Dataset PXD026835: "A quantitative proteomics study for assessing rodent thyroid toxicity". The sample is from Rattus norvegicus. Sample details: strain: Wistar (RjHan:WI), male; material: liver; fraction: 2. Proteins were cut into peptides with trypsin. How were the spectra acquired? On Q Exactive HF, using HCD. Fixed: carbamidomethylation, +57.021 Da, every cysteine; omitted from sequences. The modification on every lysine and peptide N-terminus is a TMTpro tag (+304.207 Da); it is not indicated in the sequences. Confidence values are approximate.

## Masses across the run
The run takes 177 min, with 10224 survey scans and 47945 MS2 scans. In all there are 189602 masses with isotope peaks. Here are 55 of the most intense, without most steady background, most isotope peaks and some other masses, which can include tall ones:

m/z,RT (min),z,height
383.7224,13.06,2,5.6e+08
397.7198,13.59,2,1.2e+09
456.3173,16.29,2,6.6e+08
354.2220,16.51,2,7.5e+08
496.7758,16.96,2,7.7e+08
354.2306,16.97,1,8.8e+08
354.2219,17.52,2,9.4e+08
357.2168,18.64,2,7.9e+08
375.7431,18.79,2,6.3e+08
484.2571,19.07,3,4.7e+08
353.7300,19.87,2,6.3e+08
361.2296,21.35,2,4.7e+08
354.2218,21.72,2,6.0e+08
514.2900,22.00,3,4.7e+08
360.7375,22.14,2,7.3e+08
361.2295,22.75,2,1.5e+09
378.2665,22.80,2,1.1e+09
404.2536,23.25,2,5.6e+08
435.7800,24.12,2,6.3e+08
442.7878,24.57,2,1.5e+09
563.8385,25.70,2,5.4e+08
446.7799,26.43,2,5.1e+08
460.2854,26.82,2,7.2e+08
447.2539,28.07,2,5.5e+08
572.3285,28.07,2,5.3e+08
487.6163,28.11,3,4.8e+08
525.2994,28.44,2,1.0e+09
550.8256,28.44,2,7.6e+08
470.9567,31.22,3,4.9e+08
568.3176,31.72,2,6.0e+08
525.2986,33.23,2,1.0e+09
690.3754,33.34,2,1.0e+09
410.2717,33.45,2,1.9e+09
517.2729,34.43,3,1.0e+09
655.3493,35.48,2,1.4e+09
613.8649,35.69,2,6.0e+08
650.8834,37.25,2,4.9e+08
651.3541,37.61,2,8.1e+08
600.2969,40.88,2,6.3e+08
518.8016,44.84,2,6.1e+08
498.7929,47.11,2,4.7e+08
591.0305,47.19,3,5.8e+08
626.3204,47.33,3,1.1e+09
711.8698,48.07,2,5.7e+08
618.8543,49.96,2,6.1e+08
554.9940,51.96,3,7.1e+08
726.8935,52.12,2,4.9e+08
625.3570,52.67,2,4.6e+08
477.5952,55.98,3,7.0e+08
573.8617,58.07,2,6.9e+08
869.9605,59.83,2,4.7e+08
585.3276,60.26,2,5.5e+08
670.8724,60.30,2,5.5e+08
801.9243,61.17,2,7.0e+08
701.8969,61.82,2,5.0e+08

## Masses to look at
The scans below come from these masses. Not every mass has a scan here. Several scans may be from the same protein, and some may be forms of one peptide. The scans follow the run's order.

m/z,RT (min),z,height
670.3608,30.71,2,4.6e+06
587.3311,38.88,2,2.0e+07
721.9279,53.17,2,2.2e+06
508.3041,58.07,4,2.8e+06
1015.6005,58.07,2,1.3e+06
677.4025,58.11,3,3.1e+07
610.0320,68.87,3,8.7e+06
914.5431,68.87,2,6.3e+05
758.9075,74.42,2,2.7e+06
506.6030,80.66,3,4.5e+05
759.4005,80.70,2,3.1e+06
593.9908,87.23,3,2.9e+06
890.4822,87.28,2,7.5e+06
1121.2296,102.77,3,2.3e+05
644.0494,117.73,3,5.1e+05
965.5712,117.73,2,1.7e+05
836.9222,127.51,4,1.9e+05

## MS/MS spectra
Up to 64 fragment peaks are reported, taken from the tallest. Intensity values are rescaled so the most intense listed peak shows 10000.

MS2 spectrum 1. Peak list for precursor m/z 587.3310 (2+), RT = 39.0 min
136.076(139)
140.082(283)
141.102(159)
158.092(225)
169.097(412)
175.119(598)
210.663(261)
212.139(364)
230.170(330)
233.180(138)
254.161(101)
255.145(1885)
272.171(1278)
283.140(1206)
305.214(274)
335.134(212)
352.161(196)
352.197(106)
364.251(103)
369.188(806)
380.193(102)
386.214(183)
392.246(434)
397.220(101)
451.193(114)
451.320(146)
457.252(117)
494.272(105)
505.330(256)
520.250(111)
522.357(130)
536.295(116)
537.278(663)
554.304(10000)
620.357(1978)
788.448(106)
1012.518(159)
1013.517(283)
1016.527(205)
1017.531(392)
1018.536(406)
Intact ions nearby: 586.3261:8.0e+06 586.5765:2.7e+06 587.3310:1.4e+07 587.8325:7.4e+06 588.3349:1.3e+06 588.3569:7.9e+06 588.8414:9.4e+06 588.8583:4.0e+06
Proposed peptide: SLDPANPR
Assignment confidence: secure, 99%
Other candidates: nothing close
Protein: Cytochrome P450 2C23 (Cyp2c23, P24470)
Labelled peaks: int PA-CO = 141.102; y1-NH3 = 158.092; int PA = 169.097; y1 = 175.119; y2-H2O = 254.161; y2-NH3 = 255.145; y2 = 272.171; int PAN = 283.140; intact tag = 305.214; a1 = 364.251; y3-NH3 = 369.188; int PANP = 380.193; y3 = 386.214; b1 = 392.246; y4 = 457.252; b2 = 505.330; y5-NH3 = 537.278; y5 = 554.304; b3 = 620.357; b5 = 788.448

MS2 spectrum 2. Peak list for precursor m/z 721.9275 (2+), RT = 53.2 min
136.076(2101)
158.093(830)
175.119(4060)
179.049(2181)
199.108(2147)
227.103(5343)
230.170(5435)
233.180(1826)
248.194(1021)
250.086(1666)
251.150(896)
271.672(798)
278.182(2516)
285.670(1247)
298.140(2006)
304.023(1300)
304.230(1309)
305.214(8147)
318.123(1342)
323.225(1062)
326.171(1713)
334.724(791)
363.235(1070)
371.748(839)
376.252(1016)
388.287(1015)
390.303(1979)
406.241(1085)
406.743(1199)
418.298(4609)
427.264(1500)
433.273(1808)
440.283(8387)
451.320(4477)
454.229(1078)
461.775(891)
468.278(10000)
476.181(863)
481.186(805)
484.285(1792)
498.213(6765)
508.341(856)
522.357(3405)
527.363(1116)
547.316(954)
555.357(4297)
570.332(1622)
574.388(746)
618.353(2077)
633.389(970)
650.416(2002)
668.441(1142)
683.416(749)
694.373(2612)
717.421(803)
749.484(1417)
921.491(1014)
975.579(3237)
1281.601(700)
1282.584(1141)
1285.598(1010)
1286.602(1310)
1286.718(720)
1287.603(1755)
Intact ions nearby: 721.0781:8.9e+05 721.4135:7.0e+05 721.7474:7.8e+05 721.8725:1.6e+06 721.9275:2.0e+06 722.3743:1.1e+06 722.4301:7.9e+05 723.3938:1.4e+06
Proposed peptide: YPEVQAK
Assignment confidence: secure, 99%
Other candidates: nothing close
Protein: Cytochrome P450 2C23 (Cyp2c23, P24470)
Labelled peaks: Y immonium = 136.076; intact tag = 305.214; int PEV = 326.171; a1 = 440.283; y1 = 451.320; int PEVQ = 454.229; b1 = 468.278; y2 = 522.357; b2-H2O = 547.316; y3-NH3 = 633.389; y3 = 650.416; b3 = 694.373; y4 = 749.484; y6 = 975.579

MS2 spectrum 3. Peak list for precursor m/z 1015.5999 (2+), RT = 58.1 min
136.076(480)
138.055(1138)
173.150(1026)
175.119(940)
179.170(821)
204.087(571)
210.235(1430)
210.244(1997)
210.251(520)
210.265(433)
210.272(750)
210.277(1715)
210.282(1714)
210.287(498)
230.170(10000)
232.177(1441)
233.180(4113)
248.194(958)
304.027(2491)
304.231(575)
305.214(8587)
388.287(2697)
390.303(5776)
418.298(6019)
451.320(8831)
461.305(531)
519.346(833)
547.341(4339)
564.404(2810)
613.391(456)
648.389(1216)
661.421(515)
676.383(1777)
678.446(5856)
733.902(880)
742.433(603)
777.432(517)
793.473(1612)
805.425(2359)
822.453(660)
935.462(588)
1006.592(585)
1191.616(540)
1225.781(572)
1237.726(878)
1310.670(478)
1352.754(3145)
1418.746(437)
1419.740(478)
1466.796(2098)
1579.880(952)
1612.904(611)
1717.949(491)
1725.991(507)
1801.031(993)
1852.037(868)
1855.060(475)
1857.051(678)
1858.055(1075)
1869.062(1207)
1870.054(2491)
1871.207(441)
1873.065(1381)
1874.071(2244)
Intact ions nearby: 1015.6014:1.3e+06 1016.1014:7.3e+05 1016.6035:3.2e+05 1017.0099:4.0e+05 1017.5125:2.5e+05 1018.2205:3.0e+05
Proposed peptide: IEEEKDNLK
Assignment confidence: secure, 99%
Other candidates: nothing close
Protein: Cytochrome P450 2C23 (Cyp2c23, P24470)
Labelled peaks: intact tag = 305.214; a1 = 390.303; b1 = 418.298; y1 = 451.320; a2 = 519.346; b2 = 547.341; y2 = 564.404; y5++ = 613.391; a3 = 648.389; y3-NH3 = 661.421; b3 = 676.383; y3 = 678.446; b7++ = 733.902; y7++ = 742.433; a4 = 777.432; y4 = 793.473; b4 = 805.425; p-H2O++ = 1006.592; y5 = 1225.781; b5 = 1237.726; b6 = 1352.754; b7 = 1466.796; b8 = 1579.880; y8 = 1612.904

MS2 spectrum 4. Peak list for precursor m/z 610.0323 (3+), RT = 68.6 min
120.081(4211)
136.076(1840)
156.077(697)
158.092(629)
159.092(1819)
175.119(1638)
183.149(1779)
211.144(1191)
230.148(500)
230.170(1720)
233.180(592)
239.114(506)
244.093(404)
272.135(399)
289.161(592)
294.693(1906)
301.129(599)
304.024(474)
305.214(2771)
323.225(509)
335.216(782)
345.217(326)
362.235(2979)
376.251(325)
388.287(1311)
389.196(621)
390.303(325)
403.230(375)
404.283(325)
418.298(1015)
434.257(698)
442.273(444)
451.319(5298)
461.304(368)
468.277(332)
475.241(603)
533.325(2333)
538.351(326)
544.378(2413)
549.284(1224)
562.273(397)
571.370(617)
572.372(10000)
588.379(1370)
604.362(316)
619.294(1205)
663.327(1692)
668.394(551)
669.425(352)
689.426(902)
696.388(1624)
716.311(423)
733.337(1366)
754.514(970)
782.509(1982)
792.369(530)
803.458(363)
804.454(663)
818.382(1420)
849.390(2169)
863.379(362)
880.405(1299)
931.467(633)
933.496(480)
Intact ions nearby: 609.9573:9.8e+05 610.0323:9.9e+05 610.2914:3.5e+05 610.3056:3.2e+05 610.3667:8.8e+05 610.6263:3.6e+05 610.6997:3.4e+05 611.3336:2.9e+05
Proposed peptide: GPLPIIEDTHK
Assignment confidence: secure, 99%
Other candidates: nothing close
Protein: Cytochrome P450 2C23 (Cyp2c23, P24470)
Labelled peaks: y2++ = 294.693; intact tag = 305.214; y3++ = 345.217; b1 = 362.235; y1 = 451.319; a3 = 544.378; b3 = 572.372; y2 = 588.379; p-NH3+++ = 604.362; b4 = 669.425; y3 = 689.426; a5 = 754.514; b5 = 782.509; y4 = 804.454; y5 = 933.496
Apparently also in the isolation window: EDNEGVFNGSWGGR (3+), giving y1 = 175.119; y3 = 289.161; y4 = 475.241; b2 = 549.284; y5 = 562.273; y6 = 619.294; b3 = 663.327; y7 = 733.337; b4 = 792.369; b5 = 849.390; y8 = 880.405

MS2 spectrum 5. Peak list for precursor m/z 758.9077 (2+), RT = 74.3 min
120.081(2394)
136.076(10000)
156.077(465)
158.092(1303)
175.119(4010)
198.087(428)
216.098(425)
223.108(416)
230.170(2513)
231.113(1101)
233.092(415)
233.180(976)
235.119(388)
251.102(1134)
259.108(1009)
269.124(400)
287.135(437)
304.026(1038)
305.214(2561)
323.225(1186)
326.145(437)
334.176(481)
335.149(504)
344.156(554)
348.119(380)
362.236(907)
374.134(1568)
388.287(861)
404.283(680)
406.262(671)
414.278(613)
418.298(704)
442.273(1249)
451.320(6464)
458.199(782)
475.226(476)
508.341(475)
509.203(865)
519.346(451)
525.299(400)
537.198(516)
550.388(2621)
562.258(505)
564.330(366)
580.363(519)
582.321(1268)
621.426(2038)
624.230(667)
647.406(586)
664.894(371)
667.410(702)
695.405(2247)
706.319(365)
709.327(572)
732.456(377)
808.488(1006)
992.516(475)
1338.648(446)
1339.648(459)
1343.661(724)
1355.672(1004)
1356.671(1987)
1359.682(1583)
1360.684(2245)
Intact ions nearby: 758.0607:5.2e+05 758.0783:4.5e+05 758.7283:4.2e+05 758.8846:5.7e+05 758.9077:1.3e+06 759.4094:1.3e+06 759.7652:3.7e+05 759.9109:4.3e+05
Proposed peptide: GYGLIFSNGER
Assignment confidence: secure, 99%
Other candidates: nothing close
Protein: Cytochrome P450 2C23 (Cyp2c23, P24470)
Labelled peaks: F immonium = 120.081; Y immonium = 136.076; y1-NH3 = 158.092; y1 = 175.119; y2-NH3 = 287.135; intact tag = 305.214; int YGL = 334.176; y3-NH3 = 344.156; b1 = 362.236; y4-NH3 = 458.199; y4 = 475.226; b2 = 525.299; y5 = 562.258; b3 = 582.321; a4 = 667.410; b4 = 695.405; y6 = 709.327; b5 = 808.488; y9 = 992.516

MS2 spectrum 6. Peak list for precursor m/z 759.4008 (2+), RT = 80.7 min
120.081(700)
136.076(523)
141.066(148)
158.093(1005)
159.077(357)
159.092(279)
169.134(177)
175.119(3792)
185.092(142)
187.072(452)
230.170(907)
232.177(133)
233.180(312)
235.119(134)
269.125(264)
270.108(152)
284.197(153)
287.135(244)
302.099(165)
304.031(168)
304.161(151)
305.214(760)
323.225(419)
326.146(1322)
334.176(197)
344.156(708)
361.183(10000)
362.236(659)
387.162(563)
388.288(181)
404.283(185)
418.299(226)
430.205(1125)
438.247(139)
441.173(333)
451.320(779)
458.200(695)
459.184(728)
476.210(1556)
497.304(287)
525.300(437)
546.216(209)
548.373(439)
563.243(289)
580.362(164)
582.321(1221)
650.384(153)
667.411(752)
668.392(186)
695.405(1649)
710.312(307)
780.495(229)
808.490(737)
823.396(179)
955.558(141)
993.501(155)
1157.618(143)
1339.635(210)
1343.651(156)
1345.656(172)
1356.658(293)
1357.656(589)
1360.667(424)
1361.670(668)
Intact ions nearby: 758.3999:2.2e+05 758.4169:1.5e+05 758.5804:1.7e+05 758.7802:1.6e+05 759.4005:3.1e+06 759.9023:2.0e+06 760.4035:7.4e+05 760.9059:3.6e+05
Compared with scan 5, the neutral mass is about 0.99 Da heavier. Shared peaks include scan 5's b1, b2, b3, b4, b5 and y1. Shifted by that mass: scan 5's y4 to 476.210, y5 to 563.243, y6 to 710.312, y9 to 993.501.
Proposed peptide: GYGLIFSN[Deamidated]GER
Assignment confidence: secure, 99%
Other candidates: nothing close
Protein: Cytochrome P450 2C23 (Cyp2c23, P24470)
Labelled peaks: F immonium = 120.081; Y immonium = 136.076; y1-NH3 = 158.093; int GE-CO = 159.077; y1 = 175.119; int GE = 187.072; int GLI = 284.197; y2-NH3 = 287.135; int N[Deamidated]GE = 302.099; y2 = 304.161; intact tag = 305.214; int YGL = 334.176; y3-NH3 = 344.156; y3 = 361.183; b1 = 362.236; y4-H2O = 458.200; y4-NH3 = 459.184; y4 = 476.210; a2 = 497.304; b2 = 525.300; y5-NH3 = 546.216; y5 = 563.243; b3 = 582.321; a4 = 667.411; b4 = 695.405; y6 = 710.312; a5 = 780.495; b5 = 808.490; y7 = 823.396; b6 = 955.558; y9 = 993.501; b8 = 1157.618

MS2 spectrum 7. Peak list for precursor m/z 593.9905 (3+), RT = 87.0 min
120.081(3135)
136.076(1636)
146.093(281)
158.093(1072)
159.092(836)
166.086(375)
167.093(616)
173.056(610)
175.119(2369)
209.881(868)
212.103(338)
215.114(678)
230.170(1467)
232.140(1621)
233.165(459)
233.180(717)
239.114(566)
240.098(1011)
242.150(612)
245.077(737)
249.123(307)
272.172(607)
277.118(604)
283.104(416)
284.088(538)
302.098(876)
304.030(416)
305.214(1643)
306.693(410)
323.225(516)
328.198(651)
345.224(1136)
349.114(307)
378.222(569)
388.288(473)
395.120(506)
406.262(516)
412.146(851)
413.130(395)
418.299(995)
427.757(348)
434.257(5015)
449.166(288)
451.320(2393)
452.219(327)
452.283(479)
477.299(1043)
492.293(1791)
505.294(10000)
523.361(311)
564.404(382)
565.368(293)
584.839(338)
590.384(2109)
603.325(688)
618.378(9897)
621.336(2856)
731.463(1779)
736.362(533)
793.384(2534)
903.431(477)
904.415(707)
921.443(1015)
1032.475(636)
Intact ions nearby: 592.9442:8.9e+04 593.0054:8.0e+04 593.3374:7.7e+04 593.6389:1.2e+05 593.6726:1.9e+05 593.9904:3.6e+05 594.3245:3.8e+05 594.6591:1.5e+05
Proposed peptide: EALLQQGDEFLGR
Assignment confidence: secure, 99%
Other candidates: nothing close
Protein: Cytochrome P450 2C23 (Cyp2c23, P24470)
Labelled peaks: F immonium = 120.081; y1-NH3 = 158.093; int GD = 173.056; y1 = 175.119; y2-NH3 = 215.114; y2 = 232.140; int LQ = 242.150; int DE = 245.077; int EF-CO = 249.123; int EF = 277.118; int GDE-H2O = 284.088; int GDE = 302.098; intact tag = 305.214; y3-NH3 = 328.198; y3 = 345.224; a1 = 406.262; b1 = 434.257; int GDEF = 449.166; y8-H2O++ = 452.219; a2 = 477.299; y4 = 492.293; b2 = 505.294; a3 = 590.384; y5-H2O = 603.325; b3 = 618.378; y5 = 621.336; b4 = 731.463; y6 = 736.362; y7 = 793.384; y8-H2O = 903.431; y8-NH3 = 904.415; y8 = 921.443; y9-NH3 = 1032.475

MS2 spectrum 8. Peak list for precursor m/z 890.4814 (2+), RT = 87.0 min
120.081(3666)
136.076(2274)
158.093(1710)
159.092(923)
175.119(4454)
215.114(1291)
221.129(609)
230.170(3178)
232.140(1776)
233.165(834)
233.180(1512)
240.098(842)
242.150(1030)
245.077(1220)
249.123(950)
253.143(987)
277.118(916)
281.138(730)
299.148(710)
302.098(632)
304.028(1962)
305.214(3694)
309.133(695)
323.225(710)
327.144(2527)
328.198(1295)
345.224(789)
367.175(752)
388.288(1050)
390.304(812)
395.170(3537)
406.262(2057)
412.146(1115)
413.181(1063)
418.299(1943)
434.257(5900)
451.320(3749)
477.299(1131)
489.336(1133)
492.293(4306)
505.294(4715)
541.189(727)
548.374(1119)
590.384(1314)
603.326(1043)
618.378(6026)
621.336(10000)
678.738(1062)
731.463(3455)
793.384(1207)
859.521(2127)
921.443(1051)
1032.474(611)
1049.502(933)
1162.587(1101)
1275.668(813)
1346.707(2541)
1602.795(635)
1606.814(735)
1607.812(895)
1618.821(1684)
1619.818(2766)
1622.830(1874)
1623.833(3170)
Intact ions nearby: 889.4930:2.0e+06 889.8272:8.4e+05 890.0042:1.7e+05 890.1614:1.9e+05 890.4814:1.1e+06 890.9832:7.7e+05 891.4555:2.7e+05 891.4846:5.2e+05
The same neutral mass as scan 7, at another charge and at about the same time. The peaks in common include that scan's b4, y1, y2, y3, y4, y5, y7 and y8.
Proposed peptide: EALLQQGDEFLGR
Assignment confidence: secure, 99%
Other candidates: nothing close
Protein: Cytochrome P450 2C23 (Cyp2c23, P24470)
Labelled peaks: F immonium = 120.081; y1-NH3 = 158.093; y1 = 175.119; y2-NH3 = 215.114; y2 = 232.140; int LQ = 242.150; int DE = 245.077; int EF-CO = 249.123; int EF = 277.118; int GDE = 302.098; intact tag = 305.214; y3-NH3 = 328.198; y3 = 345.224; a1 = 406.262; b1 = 434.257; a2 = 477.299; y4 = 492.293; b2 = 505.294; a3 = 590.384; y5-H2O = 603.326; b3 = 618.378; y5 = 621.336; b4 = 731.463; y7 = 793.384; b5 = 859.521; y8 = 921.443; y9-NH3 = 1032.474; y9 = 1049.502; y10 = 1162.587; y11 = 1275.668; y12 = 1346.707

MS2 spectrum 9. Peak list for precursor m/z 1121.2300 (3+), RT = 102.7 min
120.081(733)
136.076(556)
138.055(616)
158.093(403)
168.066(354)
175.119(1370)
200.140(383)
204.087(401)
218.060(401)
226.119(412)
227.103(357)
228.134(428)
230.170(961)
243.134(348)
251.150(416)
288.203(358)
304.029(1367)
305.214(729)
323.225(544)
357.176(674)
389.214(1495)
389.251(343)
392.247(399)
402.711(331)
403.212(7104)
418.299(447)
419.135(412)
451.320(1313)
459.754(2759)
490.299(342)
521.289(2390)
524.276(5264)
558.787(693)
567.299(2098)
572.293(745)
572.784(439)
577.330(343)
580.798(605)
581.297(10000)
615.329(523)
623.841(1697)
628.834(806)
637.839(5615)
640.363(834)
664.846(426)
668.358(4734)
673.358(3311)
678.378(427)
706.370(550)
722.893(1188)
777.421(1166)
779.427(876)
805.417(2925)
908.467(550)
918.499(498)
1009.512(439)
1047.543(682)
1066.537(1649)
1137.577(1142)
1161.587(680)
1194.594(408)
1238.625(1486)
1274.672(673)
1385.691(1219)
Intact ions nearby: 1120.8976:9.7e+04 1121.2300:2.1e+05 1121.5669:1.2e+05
Proposed peptide: SEFHLENLAVCGSNLFTAGTETTSTTLR picked at isotope +1
Assignment confidence: secure, 99%
Other candidates: nothing close
Protein: Cytochrome P450 2C23 (Cyp2c23, P24470)
Labelled peaks: F immonium = 120.081; y1-NH3 = 158.093; y1 = 175.119; int NL-CO = 200.140; int CG = 218.060; int NL = 228.134; int LE = 243.134; int HL = 251.150; y2 = 288.203; intact tag = 305.214; int LEN = 357.176; y3 = 389.251; b1 = 392.247; b4++ = 403.212; int CGSN = 419.135; b5++ = 459.754; y4 = 490.299; b2 = 521.289; b6++ = 524.276; b7-H2O++ = 572.293; b7-NH3++ = 572.784; y5 = 577.330; b7++ = 581.297; b8-H2O++ = 628.834; b8++ = 637.839; a3 = 640.363; b9-NH3++ = 664.846; b3 = 668.358; b9++ = 673.358; y6 = 678.378; b10++ = 722.893; a4 = 777.421; y7 = 779.427; b4 = 805.417; y8 = 908.467; b5 = 918.499; y9 = 1009.512; b6 = 1047.543; y10 = 1066.537; y11 = 1137.577; b7 = 1161.587; y12 = 1238.625; b8 = 1274.672; y13 = 1385.691

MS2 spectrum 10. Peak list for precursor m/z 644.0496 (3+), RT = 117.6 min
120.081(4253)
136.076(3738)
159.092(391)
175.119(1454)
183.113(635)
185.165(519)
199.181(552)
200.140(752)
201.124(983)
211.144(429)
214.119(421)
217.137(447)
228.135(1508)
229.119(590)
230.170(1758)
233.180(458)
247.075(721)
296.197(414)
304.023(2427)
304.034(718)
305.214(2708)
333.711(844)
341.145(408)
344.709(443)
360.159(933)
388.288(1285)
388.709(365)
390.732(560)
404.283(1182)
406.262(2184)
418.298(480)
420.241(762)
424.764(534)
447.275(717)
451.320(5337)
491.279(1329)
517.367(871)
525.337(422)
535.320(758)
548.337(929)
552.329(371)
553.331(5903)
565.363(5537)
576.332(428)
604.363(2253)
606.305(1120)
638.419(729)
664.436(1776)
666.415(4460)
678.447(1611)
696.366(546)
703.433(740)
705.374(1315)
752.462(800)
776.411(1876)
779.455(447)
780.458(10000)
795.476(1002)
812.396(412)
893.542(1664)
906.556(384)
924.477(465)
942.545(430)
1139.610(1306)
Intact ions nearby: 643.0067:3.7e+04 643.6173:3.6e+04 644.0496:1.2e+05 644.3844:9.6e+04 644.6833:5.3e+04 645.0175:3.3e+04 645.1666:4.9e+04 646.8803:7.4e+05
Proposed peptide: TFLNLMDLLNK
Assignment confidence: secure, 99%
Other candidates: nothing close
Protein: Cytochrome P450 2C23 (Cyp2c23, P24470)
Labelled peaks: F immonium = 120.081; int LN-CO = 200.140; int DL-CO = 201.124; int LN = 228.135; int DL = 229.119; int MD = 247.075; intact tag = 305.214; int LMD = 360.159; b1 = 406.262; y1 = 451.320; a2 = 525.337; b2-H2O = 535.320; y2-NH3 = 548.337; b2 = 553.331; y2 = 565.363; a3 = 638.419; b3 = 666.415; y3 = 678.447; a4 = 752.462; b4 = 780.458; b5 = 893.542; y5 = 906.556; b7 = 1139.610

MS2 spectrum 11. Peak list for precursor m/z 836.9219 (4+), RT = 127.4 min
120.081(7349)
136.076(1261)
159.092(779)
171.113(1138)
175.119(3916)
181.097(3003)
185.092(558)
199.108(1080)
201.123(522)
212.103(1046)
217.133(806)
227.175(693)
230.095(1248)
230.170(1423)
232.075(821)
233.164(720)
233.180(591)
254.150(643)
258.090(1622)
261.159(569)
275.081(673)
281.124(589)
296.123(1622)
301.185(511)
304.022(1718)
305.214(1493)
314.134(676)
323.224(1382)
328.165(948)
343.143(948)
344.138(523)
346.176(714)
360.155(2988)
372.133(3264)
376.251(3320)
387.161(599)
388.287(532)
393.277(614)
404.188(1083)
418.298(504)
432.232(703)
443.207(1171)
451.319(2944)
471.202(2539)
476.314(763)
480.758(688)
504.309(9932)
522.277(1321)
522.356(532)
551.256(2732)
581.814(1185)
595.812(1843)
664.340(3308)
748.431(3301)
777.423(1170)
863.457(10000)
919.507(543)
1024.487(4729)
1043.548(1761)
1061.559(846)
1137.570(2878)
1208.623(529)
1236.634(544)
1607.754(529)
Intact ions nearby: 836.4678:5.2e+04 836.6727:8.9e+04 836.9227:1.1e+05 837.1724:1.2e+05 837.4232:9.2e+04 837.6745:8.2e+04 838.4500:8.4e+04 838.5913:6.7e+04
Proposed peptide: AQPFDPTFILACAPCNVICSILFNDR picked at isotope +1
Assignment confidence: secure, 99%
Other candidates: nothing close
Protein: Cytochrome P450 2C23 (Cyp2c23, P24470)
Labelled peaks: F immonium = 120.081; int PT-CO = 171.113; y1 = 175.119; int PT-H2O = 181.097; int PT = 199.108; int SI = 201.123; int IL = 227.175; int PC-CO = 230.095; int AC = 232.075; int FI-CO = 233.164; int PC = 258.090; int FI = 261.159; int CN = 275.081; int DPT-H2O = 296.123; intact tag = 305.214; int DPT = 314.134; int PTF-H2O = 328.165; int PTF = 346.176; int PFD = 360.155; int PCN = 372.133; b1 = 376.251; y3-NH3 = 387.161; y3 = 404.188; int PCNV = 471.202; a2 = 476.314; b2 = 504.309; y4 = 551.256; y5 = 664.340; b4 = 748.431; y6 = 777.423; b5 = 863.457; y8 = 1024.487; b7-H2O = 1043.548; b7 = 1061.559; y9 = 1137.570; b8 = 1208.623; y10 = 1236.634; y13 = 1607.754

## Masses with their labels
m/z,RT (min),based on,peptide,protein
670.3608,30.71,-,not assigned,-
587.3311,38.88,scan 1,SLDPANPR,Cyp2c23
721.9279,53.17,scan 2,YPEVQAK,Cyp2c23
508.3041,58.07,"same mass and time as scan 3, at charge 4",IEEEKDNLK,Cyp2c23
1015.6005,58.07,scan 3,IEEEKDNLK,Cyp2c23
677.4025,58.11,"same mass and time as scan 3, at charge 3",IEEEKDNLK,Cyp2c23
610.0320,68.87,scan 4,GPLPIIEDTHK,Cyp2c23
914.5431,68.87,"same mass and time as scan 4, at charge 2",GPLPIIEDTHK,Cyp2c23
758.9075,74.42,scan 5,GYGLIFSNGER,Cyp2c23
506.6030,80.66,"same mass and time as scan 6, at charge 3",GYGLIFSN[Deamidated]GER,Cyp2c23
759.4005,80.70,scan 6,GYGLIFSN[Deamidated]GER,Cyp2c23
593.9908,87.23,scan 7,EALLQQGDEFLGR,Cyp2c23
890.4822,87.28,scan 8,EALLQQGDEFLGR,Cyp2c23
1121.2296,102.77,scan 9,SEFHLENLAVCGSNLFTAGTETTSTTLR picked at isotope +1,Cyp2c23
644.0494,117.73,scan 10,TFLNLMDLLNK,Cyp2c23
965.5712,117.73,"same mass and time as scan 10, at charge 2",TFLNLMDLLNK,Cyp2c23
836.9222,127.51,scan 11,AQPFDPTFILACAPCNVICSILFNDR picked at isotope +1,Cyp2c23

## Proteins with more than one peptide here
- Scans 1, 2, 3, 4, 5, 6, 7, 8, 9, 10 and 11: 9 peptides of Cytochrome P450 2C23 (Cyp2c23, P24470). These scans cover residues 89-123, 165-190, 197-207, 258-265, 275-311 and 320-326 of its 494 residues.